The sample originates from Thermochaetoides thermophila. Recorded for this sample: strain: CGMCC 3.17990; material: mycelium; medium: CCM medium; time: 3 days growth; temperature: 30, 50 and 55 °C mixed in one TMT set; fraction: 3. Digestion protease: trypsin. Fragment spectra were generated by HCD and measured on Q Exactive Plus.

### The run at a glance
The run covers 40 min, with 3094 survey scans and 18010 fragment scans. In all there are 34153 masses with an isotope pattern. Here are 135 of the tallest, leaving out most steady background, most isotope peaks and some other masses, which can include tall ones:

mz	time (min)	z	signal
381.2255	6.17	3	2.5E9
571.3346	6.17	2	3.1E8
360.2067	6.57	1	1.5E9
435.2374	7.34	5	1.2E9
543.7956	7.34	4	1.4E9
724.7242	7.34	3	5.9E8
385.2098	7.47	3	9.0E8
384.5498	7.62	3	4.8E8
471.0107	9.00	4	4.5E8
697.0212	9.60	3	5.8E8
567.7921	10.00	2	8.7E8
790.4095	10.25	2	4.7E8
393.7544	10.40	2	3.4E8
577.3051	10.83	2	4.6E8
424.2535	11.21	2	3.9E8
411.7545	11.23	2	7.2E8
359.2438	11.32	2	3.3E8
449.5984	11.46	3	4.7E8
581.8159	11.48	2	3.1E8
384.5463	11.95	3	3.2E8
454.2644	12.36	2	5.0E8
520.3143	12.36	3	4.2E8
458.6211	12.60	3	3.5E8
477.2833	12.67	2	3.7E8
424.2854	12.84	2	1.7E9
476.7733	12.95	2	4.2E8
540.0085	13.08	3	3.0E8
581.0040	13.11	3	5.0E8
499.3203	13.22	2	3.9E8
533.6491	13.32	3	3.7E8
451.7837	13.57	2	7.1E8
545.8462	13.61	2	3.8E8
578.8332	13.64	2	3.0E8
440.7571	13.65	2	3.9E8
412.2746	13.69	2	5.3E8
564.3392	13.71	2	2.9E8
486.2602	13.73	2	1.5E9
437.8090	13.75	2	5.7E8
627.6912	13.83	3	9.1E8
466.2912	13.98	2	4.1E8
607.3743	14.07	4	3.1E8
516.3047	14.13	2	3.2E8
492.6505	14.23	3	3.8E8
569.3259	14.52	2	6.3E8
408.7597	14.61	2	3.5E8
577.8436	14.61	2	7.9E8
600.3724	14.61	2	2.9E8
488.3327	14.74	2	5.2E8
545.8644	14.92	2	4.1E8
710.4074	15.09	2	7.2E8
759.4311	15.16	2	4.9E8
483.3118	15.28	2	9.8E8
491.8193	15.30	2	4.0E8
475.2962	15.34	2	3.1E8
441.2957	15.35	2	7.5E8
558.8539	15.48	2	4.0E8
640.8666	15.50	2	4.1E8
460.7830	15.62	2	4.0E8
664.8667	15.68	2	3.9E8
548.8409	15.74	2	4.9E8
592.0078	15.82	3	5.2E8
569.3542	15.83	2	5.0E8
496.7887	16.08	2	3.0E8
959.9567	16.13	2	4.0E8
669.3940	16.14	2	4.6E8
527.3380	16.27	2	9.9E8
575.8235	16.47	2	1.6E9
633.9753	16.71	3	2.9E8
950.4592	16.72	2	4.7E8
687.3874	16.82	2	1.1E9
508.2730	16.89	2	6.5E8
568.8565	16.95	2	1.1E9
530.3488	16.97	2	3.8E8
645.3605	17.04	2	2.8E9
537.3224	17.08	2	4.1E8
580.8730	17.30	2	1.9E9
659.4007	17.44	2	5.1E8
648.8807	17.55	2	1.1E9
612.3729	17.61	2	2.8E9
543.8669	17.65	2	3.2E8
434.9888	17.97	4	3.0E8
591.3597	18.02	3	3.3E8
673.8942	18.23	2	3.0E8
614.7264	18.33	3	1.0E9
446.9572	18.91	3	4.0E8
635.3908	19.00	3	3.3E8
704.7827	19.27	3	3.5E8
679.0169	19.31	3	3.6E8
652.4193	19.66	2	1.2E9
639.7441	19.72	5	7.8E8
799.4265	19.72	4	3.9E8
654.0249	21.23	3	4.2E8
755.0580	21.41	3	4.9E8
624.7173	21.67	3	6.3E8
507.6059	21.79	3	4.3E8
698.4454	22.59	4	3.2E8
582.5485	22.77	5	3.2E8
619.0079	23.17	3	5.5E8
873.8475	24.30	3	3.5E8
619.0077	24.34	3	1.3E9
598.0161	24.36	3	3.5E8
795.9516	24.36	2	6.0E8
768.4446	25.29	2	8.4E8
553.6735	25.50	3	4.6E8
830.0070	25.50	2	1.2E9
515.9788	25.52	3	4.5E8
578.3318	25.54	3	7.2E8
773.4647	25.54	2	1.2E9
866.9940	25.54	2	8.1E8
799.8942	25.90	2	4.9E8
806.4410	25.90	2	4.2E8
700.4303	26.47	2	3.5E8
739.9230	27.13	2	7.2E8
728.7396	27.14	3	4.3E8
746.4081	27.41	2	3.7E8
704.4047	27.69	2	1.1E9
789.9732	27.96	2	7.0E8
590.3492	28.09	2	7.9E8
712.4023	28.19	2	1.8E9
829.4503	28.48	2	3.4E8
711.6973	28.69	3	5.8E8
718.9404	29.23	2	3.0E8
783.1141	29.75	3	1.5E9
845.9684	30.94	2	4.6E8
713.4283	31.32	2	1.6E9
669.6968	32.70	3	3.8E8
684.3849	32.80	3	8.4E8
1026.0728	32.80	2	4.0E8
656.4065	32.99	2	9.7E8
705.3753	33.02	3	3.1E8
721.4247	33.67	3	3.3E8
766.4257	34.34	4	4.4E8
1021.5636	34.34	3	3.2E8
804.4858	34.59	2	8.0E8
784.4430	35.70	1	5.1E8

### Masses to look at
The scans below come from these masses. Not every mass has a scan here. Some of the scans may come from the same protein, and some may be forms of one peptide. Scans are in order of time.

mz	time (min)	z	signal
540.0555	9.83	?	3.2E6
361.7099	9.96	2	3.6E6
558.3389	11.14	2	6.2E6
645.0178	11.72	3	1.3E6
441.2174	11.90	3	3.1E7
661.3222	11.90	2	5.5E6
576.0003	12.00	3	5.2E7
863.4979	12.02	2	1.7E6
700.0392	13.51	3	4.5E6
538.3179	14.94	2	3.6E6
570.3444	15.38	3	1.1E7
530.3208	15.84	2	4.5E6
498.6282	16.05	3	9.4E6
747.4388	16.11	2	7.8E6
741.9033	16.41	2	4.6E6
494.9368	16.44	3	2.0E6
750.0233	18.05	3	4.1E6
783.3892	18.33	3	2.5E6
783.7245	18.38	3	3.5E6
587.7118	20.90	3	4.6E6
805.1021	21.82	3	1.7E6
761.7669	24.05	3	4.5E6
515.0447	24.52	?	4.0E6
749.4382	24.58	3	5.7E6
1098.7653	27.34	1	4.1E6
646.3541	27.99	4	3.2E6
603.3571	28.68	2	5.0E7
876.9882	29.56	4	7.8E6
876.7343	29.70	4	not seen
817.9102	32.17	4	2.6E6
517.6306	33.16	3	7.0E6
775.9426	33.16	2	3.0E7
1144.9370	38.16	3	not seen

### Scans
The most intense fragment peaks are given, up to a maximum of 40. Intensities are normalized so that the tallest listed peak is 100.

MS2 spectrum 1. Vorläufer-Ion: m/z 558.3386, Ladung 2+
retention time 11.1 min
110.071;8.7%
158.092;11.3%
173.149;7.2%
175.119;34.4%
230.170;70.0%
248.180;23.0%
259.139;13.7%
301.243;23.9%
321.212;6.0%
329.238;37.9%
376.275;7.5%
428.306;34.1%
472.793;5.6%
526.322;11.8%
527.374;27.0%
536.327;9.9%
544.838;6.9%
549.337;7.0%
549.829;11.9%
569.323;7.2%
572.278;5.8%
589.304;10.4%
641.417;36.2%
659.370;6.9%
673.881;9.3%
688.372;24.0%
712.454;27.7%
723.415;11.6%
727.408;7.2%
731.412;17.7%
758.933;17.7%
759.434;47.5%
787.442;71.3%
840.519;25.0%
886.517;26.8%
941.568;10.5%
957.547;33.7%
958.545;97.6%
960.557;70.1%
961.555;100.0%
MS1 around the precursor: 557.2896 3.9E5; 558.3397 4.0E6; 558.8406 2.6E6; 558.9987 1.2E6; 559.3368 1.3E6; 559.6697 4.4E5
Possible identities:
- (tmt)-VVVNAQTR: 0.99
Matched peaks:
ion	m/z
y1-NH3	158.092
y1	175.119
intact tag	230.170
y2-NH3	259.139
a1	301.243
b1	329.238
b2	428.306
b3	527.374
prec-H2O^2	549.337
prec-NH3^2	549.829
y5-NH3	572.278
y5	589.304
b4	641.417
y6	688.372
b5	712.454
y7	787.442
b6	840.519
b7	941.568

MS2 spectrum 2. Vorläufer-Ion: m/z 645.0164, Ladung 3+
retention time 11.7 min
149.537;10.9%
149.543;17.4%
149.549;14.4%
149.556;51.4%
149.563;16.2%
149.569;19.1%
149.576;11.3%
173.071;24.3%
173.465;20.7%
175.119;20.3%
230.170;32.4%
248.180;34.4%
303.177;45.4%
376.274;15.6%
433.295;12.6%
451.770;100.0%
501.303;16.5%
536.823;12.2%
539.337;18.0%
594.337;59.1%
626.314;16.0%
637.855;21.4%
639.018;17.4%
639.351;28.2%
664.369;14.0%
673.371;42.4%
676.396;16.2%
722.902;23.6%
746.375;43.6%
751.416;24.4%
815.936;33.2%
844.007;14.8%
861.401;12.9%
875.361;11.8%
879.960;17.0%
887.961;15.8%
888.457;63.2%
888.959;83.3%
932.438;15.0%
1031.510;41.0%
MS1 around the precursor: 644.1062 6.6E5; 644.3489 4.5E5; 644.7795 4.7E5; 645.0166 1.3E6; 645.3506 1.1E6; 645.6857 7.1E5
Possible identities:
- (tmt)-AK(tmt)EDVADSAVGEQR: 0.99
Matched peaks:
ion	m/z
y1	175.119
intact tag	230.170
y2	303.177
b4^2	451.770
b5^2	501.303
b6^2	536.823
b7^2	594.337
b8^2	637.855
prec-H2O^3	639.018
prec-H2O^3 M+1	639.351
b9-H2O^2	664.369
b9^2	673.371
b10^2	722.902
y7	746.375
b11^2	751.416
b12^2	815.936
y8	861.401
b13^2	879.960
y9	932.438
y10	1031.510

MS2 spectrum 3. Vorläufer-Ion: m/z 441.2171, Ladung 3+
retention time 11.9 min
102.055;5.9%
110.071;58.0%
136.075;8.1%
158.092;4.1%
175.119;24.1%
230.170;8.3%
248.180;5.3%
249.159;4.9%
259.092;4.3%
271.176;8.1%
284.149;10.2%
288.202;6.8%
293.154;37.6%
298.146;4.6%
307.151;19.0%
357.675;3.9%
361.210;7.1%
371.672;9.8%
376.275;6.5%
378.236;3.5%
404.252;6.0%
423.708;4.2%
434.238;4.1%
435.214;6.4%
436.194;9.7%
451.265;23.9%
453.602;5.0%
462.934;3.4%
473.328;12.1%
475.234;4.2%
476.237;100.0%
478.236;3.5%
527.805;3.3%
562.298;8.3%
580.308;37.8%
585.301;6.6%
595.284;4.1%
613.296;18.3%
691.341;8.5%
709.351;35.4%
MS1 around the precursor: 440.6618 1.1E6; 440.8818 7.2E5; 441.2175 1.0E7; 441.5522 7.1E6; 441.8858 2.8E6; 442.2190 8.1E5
Possible identities:
- (tmt)-MDHEEYIR: 0.99
Matched peaks:
ion	m/z
Imm-E	102.055
Imm-H	110.071
Imm-Y	136.075
y1-NH3	158.092
y1	175.119
intact tag	230.170
internal EE	259.092
y2-NH3	271.176
y2	288.202
b3-H2O^2	298.146
b3^2	307.151
b1	361.210
b4^2	371.672
y6^2	423.708
y3-NH3	434.238
prec-H2O^3	435.214
b5^2	436.194
y3	451.265
b2	476.237
y4-H2O	562.298
y4	580.308
a3	585.301
b3-H2O	595.284
b3	613.296
y5-H2O	691.341
y5	709.351

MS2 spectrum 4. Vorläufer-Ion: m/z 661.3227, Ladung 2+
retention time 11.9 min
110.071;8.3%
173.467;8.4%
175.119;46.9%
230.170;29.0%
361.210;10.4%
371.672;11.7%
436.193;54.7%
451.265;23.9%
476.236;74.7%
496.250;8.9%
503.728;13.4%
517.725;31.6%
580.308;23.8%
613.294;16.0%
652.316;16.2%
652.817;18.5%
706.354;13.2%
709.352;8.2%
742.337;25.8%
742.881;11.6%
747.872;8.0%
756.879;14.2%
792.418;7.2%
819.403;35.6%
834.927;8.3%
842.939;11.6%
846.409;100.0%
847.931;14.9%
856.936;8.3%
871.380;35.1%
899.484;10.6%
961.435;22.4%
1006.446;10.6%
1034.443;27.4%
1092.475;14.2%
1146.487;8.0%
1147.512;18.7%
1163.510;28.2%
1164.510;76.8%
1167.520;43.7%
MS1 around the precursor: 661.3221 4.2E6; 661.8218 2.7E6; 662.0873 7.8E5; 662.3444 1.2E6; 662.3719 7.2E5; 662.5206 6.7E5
The same neutral mass as scan 3, in a different charge state and at about the same time. The peaks in common include scan 3's b2, b3, b4^2, b5^2, y1, y3, y4 and y5.
Possible identities:
- (tmt)-MDHEEYIR: 0.99
Matched peaks:
ion	m/z
Imm-H	110.071
y1	175.119
intact tag	230.170
b1	361.210
b4^2	371.672
b5^2	436.193
y3	451.265
b2	476.236
b6^2	517.725
y4	580.308
b3	613.294
prec-H2O^2	652.316
prec-H2O^2 M+1	652.817
y5	709.352
b4	742.337
y6	846.409
b5	871.380
y7	961.435
a6	1006.446
b6	1034.443

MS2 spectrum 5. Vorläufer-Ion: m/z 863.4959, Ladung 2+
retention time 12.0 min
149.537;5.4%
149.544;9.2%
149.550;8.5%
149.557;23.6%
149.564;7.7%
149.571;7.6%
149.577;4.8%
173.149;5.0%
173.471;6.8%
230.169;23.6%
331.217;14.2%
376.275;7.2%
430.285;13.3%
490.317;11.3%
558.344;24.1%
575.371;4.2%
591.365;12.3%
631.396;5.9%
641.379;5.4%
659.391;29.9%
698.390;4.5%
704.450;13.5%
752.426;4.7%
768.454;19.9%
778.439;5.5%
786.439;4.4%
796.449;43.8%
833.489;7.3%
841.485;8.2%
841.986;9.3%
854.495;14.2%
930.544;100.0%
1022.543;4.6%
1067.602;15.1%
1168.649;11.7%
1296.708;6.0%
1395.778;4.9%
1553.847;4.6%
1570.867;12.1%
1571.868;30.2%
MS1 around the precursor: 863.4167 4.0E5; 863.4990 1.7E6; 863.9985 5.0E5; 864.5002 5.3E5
Possible identities:
- (tmt)-TVQTHPELTGGK(tmt): 0.99
Matched peaks:
ion	m/z
intact tag	230.169
b1	331.217
y1	376.275
b2	430.285
y3	490.317
b3	558.344
y4	591.365
a4	631.396
b4-H2O	641.379
b4	659.391
y11^2	698.390
y5	704.450
a5	768.454
b5-H2O	778.439
b5	796.449
y6	833.489
prec-H2O^2	854.495
y7	930.544
b7	1022.543
y8	1067.602
y9	1168.649
y10	1296.708
y11	1395.778

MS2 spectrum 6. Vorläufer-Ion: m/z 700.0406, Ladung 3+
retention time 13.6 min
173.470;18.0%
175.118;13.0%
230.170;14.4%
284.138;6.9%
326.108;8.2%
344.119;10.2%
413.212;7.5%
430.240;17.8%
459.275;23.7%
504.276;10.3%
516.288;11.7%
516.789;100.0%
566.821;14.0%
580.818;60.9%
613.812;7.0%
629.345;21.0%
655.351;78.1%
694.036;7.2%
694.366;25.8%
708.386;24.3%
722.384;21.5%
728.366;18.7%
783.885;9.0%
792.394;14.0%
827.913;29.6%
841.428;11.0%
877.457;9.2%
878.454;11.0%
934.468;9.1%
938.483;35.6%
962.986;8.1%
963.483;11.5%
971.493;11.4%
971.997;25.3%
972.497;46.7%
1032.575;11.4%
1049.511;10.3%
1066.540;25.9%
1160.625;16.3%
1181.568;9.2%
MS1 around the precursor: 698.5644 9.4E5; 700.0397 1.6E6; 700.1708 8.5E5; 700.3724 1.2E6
Possible identities:
- (tmt)-K(tmt)QSDDQPWPQPASR: 0.99
Matched peaks:
ion	m/z
y1	175.118
intact tag	230.170
internal PW	284.138
y4-NH3	413.212
y4	430.240
b4^2	459.275
b5^2	516.789
b6^2	580.818
b7^2	629.345
y6	655.351
prec-H2O^3	694.036
prec-NH3^3	694.366
b8^2	722.384
y7	841.428
y8	938.483
b5	1032.575
y9-NH3	1049.511
y9	1066.540
b6	1160.625
y10	1181.568

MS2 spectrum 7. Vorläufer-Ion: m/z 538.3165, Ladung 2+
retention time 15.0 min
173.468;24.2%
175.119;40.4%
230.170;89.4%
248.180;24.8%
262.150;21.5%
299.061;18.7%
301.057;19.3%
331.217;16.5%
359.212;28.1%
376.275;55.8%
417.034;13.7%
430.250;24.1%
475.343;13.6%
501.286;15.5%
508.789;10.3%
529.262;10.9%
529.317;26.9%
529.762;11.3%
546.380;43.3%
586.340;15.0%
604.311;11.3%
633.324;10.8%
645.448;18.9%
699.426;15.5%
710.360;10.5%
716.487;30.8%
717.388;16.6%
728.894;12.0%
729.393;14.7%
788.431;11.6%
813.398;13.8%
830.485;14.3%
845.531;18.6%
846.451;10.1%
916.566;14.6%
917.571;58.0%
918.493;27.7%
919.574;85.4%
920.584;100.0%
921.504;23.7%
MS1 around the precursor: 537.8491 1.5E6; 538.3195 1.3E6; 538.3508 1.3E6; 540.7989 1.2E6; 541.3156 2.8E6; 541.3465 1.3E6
Possible identities:
- (tmt)-ASESLLAR: 0.80
- (tmt)-AREMLAR: 0.05
Another sequence also explains some of the peaks.
Matched peaks, taking the likeliest candidate:
ion	m/z
y1	175.119
intact tag	230.170
prec-H2O^2	529.317
b4	604.311
b5	717.388
b6	830.485

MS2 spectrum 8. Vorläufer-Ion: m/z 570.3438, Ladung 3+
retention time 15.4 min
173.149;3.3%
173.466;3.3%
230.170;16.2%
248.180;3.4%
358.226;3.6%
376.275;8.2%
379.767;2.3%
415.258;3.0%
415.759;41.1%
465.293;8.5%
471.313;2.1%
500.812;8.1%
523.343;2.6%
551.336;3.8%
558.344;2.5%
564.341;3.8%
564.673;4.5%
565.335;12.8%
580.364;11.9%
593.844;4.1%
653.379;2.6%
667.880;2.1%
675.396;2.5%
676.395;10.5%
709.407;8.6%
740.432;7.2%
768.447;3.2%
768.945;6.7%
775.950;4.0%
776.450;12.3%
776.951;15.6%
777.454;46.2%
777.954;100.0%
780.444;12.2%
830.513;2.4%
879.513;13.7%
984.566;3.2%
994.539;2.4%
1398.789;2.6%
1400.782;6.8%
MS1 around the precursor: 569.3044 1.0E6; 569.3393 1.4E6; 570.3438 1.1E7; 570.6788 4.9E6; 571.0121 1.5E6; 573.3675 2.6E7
Possible identities:
- (tmt)-QK(tmt)DVAEGFK(tmt): 0.99
Matched peaks:
ion	m/z
intact tag	230.170
b1	358.226
y1	376.275
b3^2	415.759
b4^2	465.293
b5^2	500.812
y2	523.343
prec-H2O^3	564.341
prec-NH3^3	564.673
b6^2	565.335
y3	580.364
b7^2	593.844
y8^2	676.395
y4	709.407
y5	780.444
b3	830.513
y6	879.513
y7	994.539

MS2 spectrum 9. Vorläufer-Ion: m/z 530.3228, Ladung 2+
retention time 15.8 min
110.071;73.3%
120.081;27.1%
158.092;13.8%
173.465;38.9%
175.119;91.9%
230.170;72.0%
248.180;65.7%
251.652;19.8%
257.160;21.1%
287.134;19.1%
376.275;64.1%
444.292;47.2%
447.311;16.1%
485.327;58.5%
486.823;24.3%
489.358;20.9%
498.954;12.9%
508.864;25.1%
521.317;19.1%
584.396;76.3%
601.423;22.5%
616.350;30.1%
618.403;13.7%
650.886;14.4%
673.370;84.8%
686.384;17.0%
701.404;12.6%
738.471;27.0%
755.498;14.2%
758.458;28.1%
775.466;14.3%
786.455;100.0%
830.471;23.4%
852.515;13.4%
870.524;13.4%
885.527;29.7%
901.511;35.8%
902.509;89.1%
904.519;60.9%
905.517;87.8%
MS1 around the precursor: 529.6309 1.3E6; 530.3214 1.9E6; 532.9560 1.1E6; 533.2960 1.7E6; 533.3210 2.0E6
Possible identities:
- (tmt)-GTVEGLVR: 0.98
Matched peaks:
ion	m/z
y1-NH3	158.092
y1	175.119
intact tag	230.170
y2-NH3	257.160
y4	444.292
prec-H2O^2	521.317
b4	616.350
b5	673.370
a6	758.458
b6	786.455
b7	885.527

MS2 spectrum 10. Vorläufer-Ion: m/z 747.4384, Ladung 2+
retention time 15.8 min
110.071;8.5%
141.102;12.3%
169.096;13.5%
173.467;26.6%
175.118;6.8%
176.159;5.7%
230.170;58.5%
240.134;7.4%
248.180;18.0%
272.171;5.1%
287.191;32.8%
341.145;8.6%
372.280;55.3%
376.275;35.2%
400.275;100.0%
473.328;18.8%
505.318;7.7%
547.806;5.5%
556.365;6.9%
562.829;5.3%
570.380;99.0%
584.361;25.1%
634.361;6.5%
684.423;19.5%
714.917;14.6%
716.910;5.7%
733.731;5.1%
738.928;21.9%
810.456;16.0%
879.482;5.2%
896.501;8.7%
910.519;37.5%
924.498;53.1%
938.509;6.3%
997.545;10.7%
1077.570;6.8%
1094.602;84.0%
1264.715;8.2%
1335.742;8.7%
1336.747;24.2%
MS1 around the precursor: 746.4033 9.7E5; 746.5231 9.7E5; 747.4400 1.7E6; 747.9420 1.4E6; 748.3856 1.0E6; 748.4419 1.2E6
Possible identities:
- (tmt)-GIPSPENPPK(tmt): 0.99
Matched peaks:
ion	m/z
intact tag	230.170
b1	287.191
internal PEN	341.145
a2	372.280
y1	376.275
b2	400.275
y2	473.328
y8^2	547.806
a4	556.365
y3	570.380
b4	584.361
y4	684.423
prec-NH3^2	738.928
b6	810.456
a7	896.501
y6	910.519
b7	924.498
y7	997.545
y8-NH3	1077.570
y8	1094.602

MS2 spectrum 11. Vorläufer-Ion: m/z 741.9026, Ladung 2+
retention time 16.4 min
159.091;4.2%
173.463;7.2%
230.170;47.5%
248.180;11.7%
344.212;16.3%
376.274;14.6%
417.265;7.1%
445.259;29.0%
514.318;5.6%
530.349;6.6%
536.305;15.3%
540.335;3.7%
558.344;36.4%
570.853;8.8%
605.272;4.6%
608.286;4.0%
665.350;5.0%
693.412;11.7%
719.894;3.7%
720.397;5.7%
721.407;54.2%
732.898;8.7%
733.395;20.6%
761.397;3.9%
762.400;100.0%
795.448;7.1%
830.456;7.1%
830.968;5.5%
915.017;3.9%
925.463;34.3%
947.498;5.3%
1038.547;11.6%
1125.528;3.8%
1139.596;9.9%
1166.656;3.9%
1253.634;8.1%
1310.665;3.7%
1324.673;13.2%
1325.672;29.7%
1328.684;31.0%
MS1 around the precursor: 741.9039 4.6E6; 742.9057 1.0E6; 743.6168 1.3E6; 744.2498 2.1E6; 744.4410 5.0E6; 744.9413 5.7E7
Possible identities:
- (tmt)-NTLYPEC(cam)K(tmt): 0.99
Matched peaks:
ion	m/z
intact tag	230.170
b1	344.212
y1	376.274
a2	417.265
b2	445.259
a3	530.349
y2	536.305
b3-H2O	540.335
b3	558.344
y3	665.350
a4	693.412
b4	721.407
prec-H2O^2	732.898
prec-NH3^2	733.395
y4	762.400
y5	925.463
b6	947.498
y6	1038.547
y7	1139.596

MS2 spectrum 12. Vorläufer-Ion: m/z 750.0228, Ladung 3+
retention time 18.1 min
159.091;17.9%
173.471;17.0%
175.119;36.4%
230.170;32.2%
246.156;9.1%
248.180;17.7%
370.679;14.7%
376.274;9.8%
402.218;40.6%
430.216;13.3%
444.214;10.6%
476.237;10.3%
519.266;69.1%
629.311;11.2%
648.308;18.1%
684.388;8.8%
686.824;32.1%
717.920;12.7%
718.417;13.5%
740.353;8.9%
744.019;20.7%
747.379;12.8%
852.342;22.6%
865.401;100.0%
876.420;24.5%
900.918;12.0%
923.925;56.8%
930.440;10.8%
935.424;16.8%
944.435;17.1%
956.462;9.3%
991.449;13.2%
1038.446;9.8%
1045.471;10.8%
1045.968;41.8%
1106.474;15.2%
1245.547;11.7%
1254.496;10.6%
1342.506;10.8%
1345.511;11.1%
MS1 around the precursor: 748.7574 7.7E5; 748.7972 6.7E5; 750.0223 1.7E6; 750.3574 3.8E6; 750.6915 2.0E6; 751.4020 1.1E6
Possible identities:
- (tmt)-GDHSNFVRDDELDASWR: 0.99
Matched peaks:
ion	m/z
Imm-W	159.091
y1	175.119
intact tag	230.170
b5^2	370.679
b2	402.218
y3-H2O	430.216
b6^2	444.214
y4	519.266
b9^2	629.311
b10^2	686.824
b5	740.353
prec-H2O^3	744.019
y6	747.379
b13^2	865.401
y7	876.420
b14^2	900.918
y15^2	923.925
b15-H2O^2	935.424
b15^2	944.435
y8	991.449
y9	1106.474
y10-NH3	1245.547

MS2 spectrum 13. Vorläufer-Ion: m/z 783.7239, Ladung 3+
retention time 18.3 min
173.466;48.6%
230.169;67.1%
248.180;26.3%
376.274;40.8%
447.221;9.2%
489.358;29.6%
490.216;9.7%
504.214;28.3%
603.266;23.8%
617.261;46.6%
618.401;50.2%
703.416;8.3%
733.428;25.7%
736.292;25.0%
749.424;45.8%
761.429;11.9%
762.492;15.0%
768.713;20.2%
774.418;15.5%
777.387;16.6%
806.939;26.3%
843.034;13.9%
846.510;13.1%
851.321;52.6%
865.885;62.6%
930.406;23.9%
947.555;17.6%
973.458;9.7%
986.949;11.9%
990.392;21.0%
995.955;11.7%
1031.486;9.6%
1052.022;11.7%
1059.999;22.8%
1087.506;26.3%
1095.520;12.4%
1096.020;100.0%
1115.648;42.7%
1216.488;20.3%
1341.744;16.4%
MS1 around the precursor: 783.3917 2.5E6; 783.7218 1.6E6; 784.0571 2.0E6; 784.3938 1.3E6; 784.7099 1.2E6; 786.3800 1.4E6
Possible identities:
- (tmt)-GC(cam)C(cam)EDRPEPATLDELK(tmt) selected as M+1: 0.99
Matched peaks:
ion	m/z
intact tag	230.169
y1	376.274
b2	447.221
y2	489.358
b6^2	504.214
b8^2	617.261
y3	618.401
y4	733.428
b4	736.292
y11^2	749.424
prec-H2O^3	777.387
y12^2	806.939
y5	846.510
b5	851.321
b13^2	865.885
b14^2	930.406
y6	947.555
b15^2	986.949
b6-NH3	990.392
y15^2	1031.486
y8	1115.648
b8-NH3	1216.488
y10	1341.744

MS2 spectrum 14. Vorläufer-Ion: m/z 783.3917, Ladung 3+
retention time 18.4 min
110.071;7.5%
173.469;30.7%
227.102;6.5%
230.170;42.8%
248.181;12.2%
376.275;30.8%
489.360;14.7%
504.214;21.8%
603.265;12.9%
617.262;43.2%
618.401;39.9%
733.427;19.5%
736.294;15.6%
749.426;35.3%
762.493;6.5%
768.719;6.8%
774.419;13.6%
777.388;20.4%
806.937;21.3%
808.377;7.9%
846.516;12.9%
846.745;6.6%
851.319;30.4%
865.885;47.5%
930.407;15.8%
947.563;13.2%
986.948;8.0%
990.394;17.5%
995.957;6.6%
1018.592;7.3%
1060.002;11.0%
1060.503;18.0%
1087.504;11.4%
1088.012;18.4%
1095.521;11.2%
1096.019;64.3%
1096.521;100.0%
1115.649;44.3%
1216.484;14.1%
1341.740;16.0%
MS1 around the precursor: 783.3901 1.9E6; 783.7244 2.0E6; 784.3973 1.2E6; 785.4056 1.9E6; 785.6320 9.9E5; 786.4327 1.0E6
Possible identities:
- (tmt)-GC(cam)C(cam)EDRPEPATLDELK(tmt): 0.99
Matched peaks:
ion	m/z
internal PE	227.102
intact tag	230.170
y1	376.275
y2	489.360
b6^2	504.214
b8^2	617.262
y3	618.401
y4	733.427
b4	736.294
y11^2	749.426
prec-H2O^3	777.388
y12^2	806.937
b12^2	808.377
y5	846.516
b5	851.319
b13^2	865.885
b14^2	930.407
y6	947.563
b15^2	986.948
b6-NH3	990.394
y7	1018.592
y8	1115.649
b8-NH3	1216.484
y10	1341.740

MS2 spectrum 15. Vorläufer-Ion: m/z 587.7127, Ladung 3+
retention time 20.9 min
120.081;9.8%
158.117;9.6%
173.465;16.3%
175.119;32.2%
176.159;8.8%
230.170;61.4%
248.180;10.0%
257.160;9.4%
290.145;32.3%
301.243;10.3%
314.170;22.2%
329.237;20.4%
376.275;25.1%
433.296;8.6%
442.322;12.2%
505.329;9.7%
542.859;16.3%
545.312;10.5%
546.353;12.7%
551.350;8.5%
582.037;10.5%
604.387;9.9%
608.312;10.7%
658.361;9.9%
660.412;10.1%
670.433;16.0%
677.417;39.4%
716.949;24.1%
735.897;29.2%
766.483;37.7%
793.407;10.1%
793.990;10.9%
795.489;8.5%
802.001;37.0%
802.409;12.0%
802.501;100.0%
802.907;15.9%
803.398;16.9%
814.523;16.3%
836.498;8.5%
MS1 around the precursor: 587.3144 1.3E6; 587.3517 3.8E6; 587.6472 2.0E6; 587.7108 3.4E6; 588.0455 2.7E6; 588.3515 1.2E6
Possible identities:
- (tmt)-VIVE(cam)K(tmt)PFGK(tmt): 0.75
Matched peaks:
ion	m/z
Imm-F	120.081
intact tag	230.170
a1	301.243
b1	329.237
y1	376.275
y2	433.296
b2	442.322
b5^2	542.859
prec-NH3^3	582.037
y7^2	660.412
y4	677.417
y8^2	716.949

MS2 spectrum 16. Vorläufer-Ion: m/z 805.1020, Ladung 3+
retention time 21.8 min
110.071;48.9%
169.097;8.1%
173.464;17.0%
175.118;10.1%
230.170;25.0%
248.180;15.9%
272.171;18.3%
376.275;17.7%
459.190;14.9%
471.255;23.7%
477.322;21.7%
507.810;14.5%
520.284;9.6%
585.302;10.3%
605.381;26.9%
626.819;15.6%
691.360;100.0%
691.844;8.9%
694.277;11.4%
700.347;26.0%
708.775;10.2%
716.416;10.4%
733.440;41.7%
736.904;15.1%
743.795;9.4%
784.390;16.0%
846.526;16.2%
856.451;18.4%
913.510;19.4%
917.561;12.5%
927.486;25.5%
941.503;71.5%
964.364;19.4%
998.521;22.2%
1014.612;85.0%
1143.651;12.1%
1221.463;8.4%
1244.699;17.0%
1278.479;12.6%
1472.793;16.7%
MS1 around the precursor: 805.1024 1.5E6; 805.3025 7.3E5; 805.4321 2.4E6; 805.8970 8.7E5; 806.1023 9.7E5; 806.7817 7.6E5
Possible identities:
- (tmt)-AQFDIHPMTEPAIQQTK(tmt): 0.99
Matched peaks:
ion	m/z
Imm-H	110.071
internal PA	169.097
intact tag	230.170
y1	376.275
internal PMTE	459.190
b6^2	471.255
y2	477.322
y7^2	507.810
b8^2	585.302
y3	605.381
b9-H2O^2	626.819
b4	691.360
b10^2	700.347
y4-NH3	716.416
y4	733.440
y11^2	736.904
b12^2	784.390
y5	846.526
a6	913.510
y6	917.561
b6	941.503
y7	1014.612
y8	1143.651
y9	1244.699
y11	1472.793

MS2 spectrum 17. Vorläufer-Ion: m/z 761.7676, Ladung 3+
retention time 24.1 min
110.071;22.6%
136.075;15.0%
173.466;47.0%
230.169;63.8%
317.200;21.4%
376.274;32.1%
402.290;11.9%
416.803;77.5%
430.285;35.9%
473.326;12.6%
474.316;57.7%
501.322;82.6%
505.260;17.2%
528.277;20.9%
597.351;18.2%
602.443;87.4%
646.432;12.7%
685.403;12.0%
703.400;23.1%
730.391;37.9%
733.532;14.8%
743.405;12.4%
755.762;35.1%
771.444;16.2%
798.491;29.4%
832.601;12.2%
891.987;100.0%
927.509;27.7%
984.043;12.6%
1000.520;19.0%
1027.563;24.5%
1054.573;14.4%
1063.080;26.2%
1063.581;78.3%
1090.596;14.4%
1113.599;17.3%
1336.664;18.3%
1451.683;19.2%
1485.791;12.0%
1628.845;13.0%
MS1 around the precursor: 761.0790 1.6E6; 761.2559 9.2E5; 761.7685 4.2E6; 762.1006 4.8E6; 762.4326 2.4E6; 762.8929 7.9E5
Possible identities:
- (tmt)-SLAPSIYEMDDVK(tmt)K(tmt): 0.99
Matched peaks:
ion	m/z
Imm-Y	136.075
intact tag	230.169
b1	317.200
y1	376.274
a2	402.290
y3^2	416.803
b2	430.285
a3	473.326
y4^2	474.316
b3	501.322
y6^2	597.351
b5	685.403
y2	733.532
y8^2	743.405
prec-H2O^3	755.762
b6	798.491
y3	832.601
y11^2	891.987
y12^2	927.509
y13^2	984.043
b8	1090.596
b10	1336.664
b11	1451.683
y8	1485.791

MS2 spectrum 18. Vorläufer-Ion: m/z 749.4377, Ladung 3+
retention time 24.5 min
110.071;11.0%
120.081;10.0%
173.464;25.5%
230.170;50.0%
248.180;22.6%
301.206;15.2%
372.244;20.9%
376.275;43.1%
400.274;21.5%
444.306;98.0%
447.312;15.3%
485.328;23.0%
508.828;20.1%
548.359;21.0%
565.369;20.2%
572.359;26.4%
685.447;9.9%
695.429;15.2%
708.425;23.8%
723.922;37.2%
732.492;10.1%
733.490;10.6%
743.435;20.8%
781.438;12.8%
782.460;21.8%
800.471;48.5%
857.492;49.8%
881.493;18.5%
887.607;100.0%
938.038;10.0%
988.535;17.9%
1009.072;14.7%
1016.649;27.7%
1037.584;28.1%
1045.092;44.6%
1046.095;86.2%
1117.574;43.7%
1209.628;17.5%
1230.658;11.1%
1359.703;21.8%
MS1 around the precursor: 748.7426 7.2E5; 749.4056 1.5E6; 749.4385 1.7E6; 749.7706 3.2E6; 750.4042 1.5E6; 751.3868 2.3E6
Possible identities:
- (tmt)-AALSIDGMEIEPGK(tmt)K(tmt): 0.99
Matched peaks:
ion	m/z
intact tag	230.170
b1	301.206
b2	372.244
y1	376.275
y4^2	444.306
b3	485.328
y5^2	508.828
y6^2	565.369
b4	572.359
b5	685.447
y9^2	723.922
prec-H2O^3	743.435
y10^2	781.438
b6-H2O	782.460
b6	800.471
b7	857.492
y12^2	881.493
y4	887.607
y13^2	938.038
b8	988.535
y5	1016.649
b9	1117.574
b10	1230.658
b11	1359.703

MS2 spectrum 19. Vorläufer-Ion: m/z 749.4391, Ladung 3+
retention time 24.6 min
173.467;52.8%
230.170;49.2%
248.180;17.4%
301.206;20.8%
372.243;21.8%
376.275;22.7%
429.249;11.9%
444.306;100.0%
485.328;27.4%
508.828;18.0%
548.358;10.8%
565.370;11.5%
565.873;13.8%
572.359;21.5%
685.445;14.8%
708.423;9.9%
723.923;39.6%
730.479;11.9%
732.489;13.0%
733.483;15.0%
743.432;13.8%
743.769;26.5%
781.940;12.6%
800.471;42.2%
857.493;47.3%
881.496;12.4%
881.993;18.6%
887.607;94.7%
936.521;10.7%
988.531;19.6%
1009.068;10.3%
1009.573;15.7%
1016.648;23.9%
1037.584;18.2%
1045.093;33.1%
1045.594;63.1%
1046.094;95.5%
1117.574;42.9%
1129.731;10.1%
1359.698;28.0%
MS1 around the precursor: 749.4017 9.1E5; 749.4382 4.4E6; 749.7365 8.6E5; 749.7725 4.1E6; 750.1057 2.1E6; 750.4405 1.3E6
The same precursor as scan 18 and at about the same time. Shared peaks include scan 18's y1, y4, y4^2, y5, y5^2, y6^2, y9^2 and y12^2.
Possible identities:
- (tmt)-AALSIDGMEIEPGK(tmt)K(tmt): 0.99
Matched peaks:
ion	m/z
intact tag	230.170
b1	301.206
b2	372.243
y1	376.275
y4^2	444.306
b3	485.328
y5^2	508.828
y6^2	565.370
y6^2 M+1	565.873
b4	572.359
b5	685.445
y9^2	723.923
prec-H2O^3	743.432
prec-NH3^3	743.769
b6	800.471
b7	857.493
y12^2	881.496
y12^2 M+1	881.993
y4	887.607
b8	988.531
y5	1016.648
b9	1117.574
y6	1129.731
b11	1359.698

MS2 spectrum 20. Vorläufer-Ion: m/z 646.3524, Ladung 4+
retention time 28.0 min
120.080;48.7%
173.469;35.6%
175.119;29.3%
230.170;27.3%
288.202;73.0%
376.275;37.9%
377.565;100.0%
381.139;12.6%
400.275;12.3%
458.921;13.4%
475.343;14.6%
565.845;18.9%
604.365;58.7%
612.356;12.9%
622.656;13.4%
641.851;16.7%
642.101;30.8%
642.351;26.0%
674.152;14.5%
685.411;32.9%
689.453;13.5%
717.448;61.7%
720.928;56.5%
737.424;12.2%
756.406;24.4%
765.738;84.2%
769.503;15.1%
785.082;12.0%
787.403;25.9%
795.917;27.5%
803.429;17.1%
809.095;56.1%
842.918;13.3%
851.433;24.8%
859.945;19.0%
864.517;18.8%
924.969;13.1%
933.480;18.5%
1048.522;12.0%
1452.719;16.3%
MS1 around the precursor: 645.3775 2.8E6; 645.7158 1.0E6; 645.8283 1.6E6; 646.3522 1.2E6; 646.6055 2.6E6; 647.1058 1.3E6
Possible identities:
- (tmt)-GLFGLFQSEEDK(tmt)RAEEIR: 0.99
Matched peaks:
ion	m/z
Imm-F	120.080
y1	175.119
intact tag	230.170
y2	288.202
y7^3	377.565
b2	400.275
y9^3	458.921
y7^2	565.845
b4	604.365
y13^3	622.656
prec-H2O^4	641.851
prec-NH3^4	642.101
prec-NH3^4 M+1	642.351
a5	689.453
b5	717.448
b16^3	765.738
y11-NH3^2	787.403
y11^2	795.917
b17^3	803.429
y12-NH3^2	851.433
y12^2	859.945
b6	864.517
y13-NH3^2	924.969
y13^2	933.480
b11	1452.719

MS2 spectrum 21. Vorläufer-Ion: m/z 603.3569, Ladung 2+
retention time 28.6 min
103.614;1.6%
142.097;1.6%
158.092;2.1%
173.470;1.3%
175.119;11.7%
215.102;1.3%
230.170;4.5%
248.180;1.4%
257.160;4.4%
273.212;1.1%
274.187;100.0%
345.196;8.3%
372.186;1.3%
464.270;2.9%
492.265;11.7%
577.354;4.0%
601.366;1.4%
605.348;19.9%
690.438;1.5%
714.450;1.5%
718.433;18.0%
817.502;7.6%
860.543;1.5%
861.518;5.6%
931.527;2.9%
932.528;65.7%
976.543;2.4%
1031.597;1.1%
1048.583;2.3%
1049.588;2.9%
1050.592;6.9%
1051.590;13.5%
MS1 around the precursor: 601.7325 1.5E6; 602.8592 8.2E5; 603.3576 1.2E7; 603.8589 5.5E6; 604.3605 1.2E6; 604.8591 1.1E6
Possible identities:
- (tmt)-DFILVDVR: 0.99
Matched peaks:
ion	m/z
y1-NH3	158.092
y1	175.119
internal VD	215.102
intact tag	230.170
y2-NH3	257.160
y2	274.187
b1	345.196
y3-NH3	372.186
a2	464.270
b2	492.265
a3	577.354
y5	601.366
b3	605.348
a4	690.438
y6	714.450
b4	718.433
b5	817.502
y7	861.518
b6	932.528
b7	1031.597

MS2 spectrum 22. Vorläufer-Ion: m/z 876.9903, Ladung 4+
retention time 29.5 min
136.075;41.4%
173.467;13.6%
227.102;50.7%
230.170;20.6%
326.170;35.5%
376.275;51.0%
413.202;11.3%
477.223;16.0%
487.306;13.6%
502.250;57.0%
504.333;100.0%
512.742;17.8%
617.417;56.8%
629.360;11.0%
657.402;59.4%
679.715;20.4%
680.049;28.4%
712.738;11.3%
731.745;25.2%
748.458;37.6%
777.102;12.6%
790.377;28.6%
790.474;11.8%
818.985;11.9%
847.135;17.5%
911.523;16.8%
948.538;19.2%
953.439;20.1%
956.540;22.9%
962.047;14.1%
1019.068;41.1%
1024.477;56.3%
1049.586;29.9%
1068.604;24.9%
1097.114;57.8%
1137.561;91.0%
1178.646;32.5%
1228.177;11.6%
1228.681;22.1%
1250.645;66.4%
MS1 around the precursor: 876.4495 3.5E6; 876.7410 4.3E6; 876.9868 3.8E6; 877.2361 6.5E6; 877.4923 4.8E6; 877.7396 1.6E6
Possible identities:
- (tmt)-VHYVLDK(tmt)PPAGWTGGVGYVTAEMIQK(tmt) selected as M+1: 0.99
Matched peaks:
ion	m/z
Imm-Y	136.075
intact tag	230.170
y1	376.275
y2-NH3	487.306
y2	504.333
y3	617.417
b3	629.360
b7^2	657.402
b15^3	679.715
b15^3 M+1	680.049
b16^3	712.738
b17^3	731.745
y4	748.458
b12^2	911.523
y6	948.538
b6	956.540
b13^2	962.047
b15^2	1019.068
y7	1049.586
b16^2	1068.604
b17^2	1097.114
b18^2	1178.646
b19^2	1228.177
b19^2 M+1	1228.681

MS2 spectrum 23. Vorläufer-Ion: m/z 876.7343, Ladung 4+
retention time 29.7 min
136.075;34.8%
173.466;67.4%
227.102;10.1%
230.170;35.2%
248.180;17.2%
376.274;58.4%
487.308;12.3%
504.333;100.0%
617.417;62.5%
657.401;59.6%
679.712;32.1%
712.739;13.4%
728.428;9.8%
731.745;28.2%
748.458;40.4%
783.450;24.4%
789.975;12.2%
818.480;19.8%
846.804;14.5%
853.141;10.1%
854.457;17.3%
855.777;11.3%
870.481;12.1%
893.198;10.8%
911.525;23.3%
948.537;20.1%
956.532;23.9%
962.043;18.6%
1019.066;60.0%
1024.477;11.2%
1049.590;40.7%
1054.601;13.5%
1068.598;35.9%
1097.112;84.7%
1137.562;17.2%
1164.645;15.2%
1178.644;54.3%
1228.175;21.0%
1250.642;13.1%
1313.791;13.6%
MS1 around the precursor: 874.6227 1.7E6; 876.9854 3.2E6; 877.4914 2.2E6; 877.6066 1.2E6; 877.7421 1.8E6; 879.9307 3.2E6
Possible identities:
- (tmt)-VHYVLDK(tmt)PPAGWTGGVGYVTAEMIQK(tmt): 0.99
Matched peaks:
ion	m/z
Imm-Y	136.075
intact tag	230.170
y1	376.274
y2-NH3	487.308
y2	504.333
y3	617.417
b7^2	657.401
b15^3	679.712
b16^3	712.739
b4	728.428
b17^3	731.745
y4	748.458
b10^2	789.975
b11^2	818.480
b12^2	911.525
y6	948.537
b6	956.532
b13^2	962.043
b15^2	1019.066
y7	1049.590
b16^2	1068.598
b17^2	1097.112
b18^2	1178.644
b19^2	1228.175
b7	1313.791

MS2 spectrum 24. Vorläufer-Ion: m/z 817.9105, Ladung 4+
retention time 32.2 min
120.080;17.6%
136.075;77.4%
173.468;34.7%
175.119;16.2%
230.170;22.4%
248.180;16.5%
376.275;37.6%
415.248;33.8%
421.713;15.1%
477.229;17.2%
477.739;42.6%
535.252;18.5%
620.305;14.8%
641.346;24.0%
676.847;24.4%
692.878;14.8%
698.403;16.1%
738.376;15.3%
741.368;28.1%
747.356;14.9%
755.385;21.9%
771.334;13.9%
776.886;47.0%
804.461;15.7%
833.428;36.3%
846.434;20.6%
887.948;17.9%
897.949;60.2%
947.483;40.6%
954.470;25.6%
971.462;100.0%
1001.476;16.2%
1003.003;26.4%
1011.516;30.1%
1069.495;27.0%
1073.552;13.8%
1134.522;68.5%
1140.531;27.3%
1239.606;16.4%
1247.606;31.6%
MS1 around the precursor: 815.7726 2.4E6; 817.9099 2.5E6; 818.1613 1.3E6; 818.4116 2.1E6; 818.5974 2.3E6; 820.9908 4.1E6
Possible identities: not identified

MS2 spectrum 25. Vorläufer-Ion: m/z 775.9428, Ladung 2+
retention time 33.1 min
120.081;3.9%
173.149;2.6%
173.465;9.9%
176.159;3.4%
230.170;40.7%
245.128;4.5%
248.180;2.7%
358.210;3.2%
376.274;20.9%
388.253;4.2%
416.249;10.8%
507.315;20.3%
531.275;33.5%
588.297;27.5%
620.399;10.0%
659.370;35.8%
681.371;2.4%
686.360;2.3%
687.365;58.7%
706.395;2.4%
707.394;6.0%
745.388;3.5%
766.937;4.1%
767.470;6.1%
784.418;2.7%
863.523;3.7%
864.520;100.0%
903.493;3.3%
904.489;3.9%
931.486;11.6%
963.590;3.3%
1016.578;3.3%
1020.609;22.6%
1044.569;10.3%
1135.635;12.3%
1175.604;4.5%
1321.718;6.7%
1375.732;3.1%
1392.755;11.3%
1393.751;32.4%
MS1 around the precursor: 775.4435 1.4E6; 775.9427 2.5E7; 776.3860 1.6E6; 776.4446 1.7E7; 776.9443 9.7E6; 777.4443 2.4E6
Possible identities:
- (tmt)-WDGVPFIMK(tmt): 0.99
Matched peaks:
ion	m/z
Imm-F	120.081
intact tag	230.170
internal PF	245.128
internal PFI	358.210
y1	376.274
a1	388.253
b1	416.249
y2	507.315
b2	531.275
b3	588.297
y3	620.399
a4	659.370
b4	687.365
prec-H2O^2	766.937
y4	767.470
b5	784.418
y5	864.520
a6	903.493
b6	931.486
y6	963.590
a7	1016.578
y7	1020.609
b7	1044.569
y8	1135.635
b8	1175.604

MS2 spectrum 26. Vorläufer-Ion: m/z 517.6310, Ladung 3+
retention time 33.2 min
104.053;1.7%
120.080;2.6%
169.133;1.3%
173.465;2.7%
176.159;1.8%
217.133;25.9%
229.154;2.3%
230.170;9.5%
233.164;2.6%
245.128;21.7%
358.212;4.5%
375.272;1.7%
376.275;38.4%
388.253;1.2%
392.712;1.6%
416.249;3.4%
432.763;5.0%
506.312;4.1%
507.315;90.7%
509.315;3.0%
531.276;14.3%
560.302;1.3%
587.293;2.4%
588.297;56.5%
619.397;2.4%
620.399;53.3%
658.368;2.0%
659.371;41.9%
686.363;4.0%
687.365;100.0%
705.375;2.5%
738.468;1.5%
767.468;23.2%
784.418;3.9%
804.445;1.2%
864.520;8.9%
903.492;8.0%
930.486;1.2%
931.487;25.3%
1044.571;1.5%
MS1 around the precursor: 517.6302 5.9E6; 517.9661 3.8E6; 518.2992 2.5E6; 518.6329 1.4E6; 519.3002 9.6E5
Same neutral mass as scan 25, at another charge and at about the same time. The peaks in common include scan 25's b5, b6, b7, y1, y2, y3, y4 and y5.
Possible identities:
- (tmt)-WDGVPFIMK(tmt): 0.99
Matched peaks:
ion	m/z
Imm-M	104.053
Imm-F	120.080
internal PF-CO	217.133
intact tag	230.170
internal PF	245.128
internal PFI	358.212
y1	376.275
a1	388.253
b1	416.249
y5^2	432.763
y2	507.315
b2	531.276
a3	560.302
b3	588.297
y3	620.399
a4	659.371
b4	687.365
y4	767.468
b5	784.418
y5	864.520
a6	903.492
b6	931.487
b7	1044.571

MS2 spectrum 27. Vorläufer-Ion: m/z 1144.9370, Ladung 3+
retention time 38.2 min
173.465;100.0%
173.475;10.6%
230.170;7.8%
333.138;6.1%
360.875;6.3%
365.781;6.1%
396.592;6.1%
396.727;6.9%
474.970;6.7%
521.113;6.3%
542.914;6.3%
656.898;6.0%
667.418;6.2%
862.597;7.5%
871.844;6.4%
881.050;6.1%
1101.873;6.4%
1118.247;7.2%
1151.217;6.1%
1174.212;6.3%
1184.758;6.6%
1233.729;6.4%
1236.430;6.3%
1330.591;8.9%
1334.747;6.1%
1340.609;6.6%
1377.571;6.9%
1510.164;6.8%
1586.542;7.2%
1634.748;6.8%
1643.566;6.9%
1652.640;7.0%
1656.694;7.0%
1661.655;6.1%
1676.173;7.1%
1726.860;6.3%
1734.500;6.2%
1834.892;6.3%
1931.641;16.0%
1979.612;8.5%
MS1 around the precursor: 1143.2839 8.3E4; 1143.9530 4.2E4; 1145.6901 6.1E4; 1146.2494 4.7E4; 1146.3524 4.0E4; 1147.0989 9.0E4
Possible identities: no peptide assigned

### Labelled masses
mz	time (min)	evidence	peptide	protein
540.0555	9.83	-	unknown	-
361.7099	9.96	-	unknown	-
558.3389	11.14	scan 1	(tmt)-VVVNAQTR	Glutamate decarboxylase-like protein (G0S2G7)
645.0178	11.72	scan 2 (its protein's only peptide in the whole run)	(tmt)-AK(tmt)EDVADSAVGEQR	Ubiquitin thiolesterase-like protein (G0SG97) (rests on one peptide)
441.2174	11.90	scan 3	(tmt)-MDHEEYIR	Glucose-6-phosphate 1-dehydrogenase (G0SCL4)
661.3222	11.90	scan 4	(tmt)-MDHEEYIR	Glucose-6-phosphate 1-dehydrogenase (G0SCL4)
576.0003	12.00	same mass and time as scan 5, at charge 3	(tmt)-TVQTHPELTGGK(tmt)	D-amino-acid oxidase-like protein (G0S7P3)
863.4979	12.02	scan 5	(tmt)-TVQTHPELTGGK(tmt)	D-amino-acid oxidase-like protein (G0S7P3)
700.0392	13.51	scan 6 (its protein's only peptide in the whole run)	(tmt)-K(tmt)QSDDQPWPQPASR	Fe2OG dioxygenase domain-containing protein (G0S9U3) (rests on one peptide)
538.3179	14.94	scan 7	(tmt)-ASESLLAR (uncertain)	NADH-cytochrome b5 reductase (G0S4G1), if the peptide is right
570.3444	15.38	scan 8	(tmt)-QK(tmt)DVAEGFK(tmt)	D-amino-acid oxidase-like protein (G0S7P3)
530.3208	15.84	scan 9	(tmt)-GTVEGLVR	Glutamate decarboxylase-like protein (G0S2G7)
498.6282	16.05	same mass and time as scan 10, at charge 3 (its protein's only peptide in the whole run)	(tmt)-GIPSPENPPK(tmt)	phosphoserine phosphatase (G0S137) (rests on one peptide)
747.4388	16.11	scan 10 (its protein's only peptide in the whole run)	(tmt)-GIPSPENPPK(tmt)	phosphoserine phosphatase (G0S137) (rests on one peptide)
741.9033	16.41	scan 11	(tmt)-NTLYPEC(cam)K(tmt)	Glutamate decarboxylase-like protein (G0S2G7)
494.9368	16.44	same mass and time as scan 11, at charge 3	(tmt)-NTLYPEC(cam)K(tmt)	Glutamate decarboxylase-like protein (G0S2G7)
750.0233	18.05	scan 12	(tmt)-GDHSNFVRDDELDASWR	Glucose-6-phosphate 1-dehydrogenase (G0SCL4)
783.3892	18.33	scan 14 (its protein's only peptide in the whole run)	(tmt)-GC(cam)C(cam)EDRPEPATLDELK(tmt)	Ino eighty subunit 1 (G0SG46) (rests on one peptide)
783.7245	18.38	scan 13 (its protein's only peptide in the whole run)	(tmt)-GC(cam)C(cam)EDRPEPATLDELK(tmt) selected as M+1	Ino eighty subunit 1 (G0SG46) (rests on one peptide)
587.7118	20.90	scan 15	(tmt)-VIVE(cam)K(tmt)PFGK(tmt) (uncertain)	Glucose-6-phosphate 1-dehydrogenase (G0SCL4), if the peptide is right
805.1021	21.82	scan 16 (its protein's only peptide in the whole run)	(tmt)-AQFDIHPMTEPAIQQTK(tmt)	Nitrogen regulatory protein areA GATA-like domain-containing protein (G0S1E8) (rests on one peptide)
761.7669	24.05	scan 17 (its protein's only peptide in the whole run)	(tmt)-SLAPSIYEMDDVK(tmt)K(tmt)	DNA replication licensing factor MCM4 (G0SCG6) (rests on one peptide)
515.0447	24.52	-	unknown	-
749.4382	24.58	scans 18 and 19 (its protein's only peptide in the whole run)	(tmt)-AALSIDGMEIEPGK(tmt)K(tmt)	U4/U6 snRNA-associated-splicing factor PRP24 (G0S9S9) (rests on one peptide)
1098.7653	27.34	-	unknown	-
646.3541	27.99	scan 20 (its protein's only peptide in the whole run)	(tmt)-GLFGLFQSEEDK(tmt)RAEEIR	Oxidoreductase-like protein (G0S2C0) (rests on one peptide)
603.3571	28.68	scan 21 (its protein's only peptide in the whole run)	(tmt)-DFILVDVR	Rhodanese-like domain-containing protein (G0SEK7) (rests on one peptide)
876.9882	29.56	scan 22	(tmt)-VHYVLDK(tmt)PPAGWTGGVGYVTAEMIQK(tmt) selected as M+1	NADH-cytochrome b5 reductase (G0S4G1)
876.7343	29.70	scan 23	(tmt)-VHYVLDK(tmt)PPAGWTGGVGYVTAEMIQK(tmt)	NADH-cytochrome b5 reductase (G0S4G1)
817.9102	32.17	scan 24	unknown	-
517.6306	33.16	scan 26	(tmt)-WDGVPFIMK(tmt)	Glucose-6-phosphate 1-dehydrogenase (G0SCL4)
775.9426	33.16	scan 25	(tmt)-WDGVPFIMK(tmt)	Glucose-6-phosphate 1-dehydrogenase (G0SCL4)
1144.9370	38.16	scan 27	unknown	-

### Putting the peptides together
- Scans 1, 9 and 11: 3 peptides of Glutamate decarboxylase-like protein (CTHT_0017170, G0S2G7, Chaetomium thermophilum). These scans cover residues 172-179, 488-495 and 497-504 of its 514 residues.
- Scans 3, 4, 12, 25 and 26: 3 peptides of Glucose-6-phosphate 1-dehydrogenase (CTHT_0057650, G0SCL4, Chaetomium thermophilum). These scans cover residues 60-67, 333-341 and 430-446 of its 576 residues. Scan 15 may belong here too.
- Scans 5 and 8: 2 peptides of D-amino-acid oxidase-like protein (CTHT_0037050, G0S7P3, Chaetomium thermophilum). These scans cover residues 93-101 and 278-289 of its 361 residues.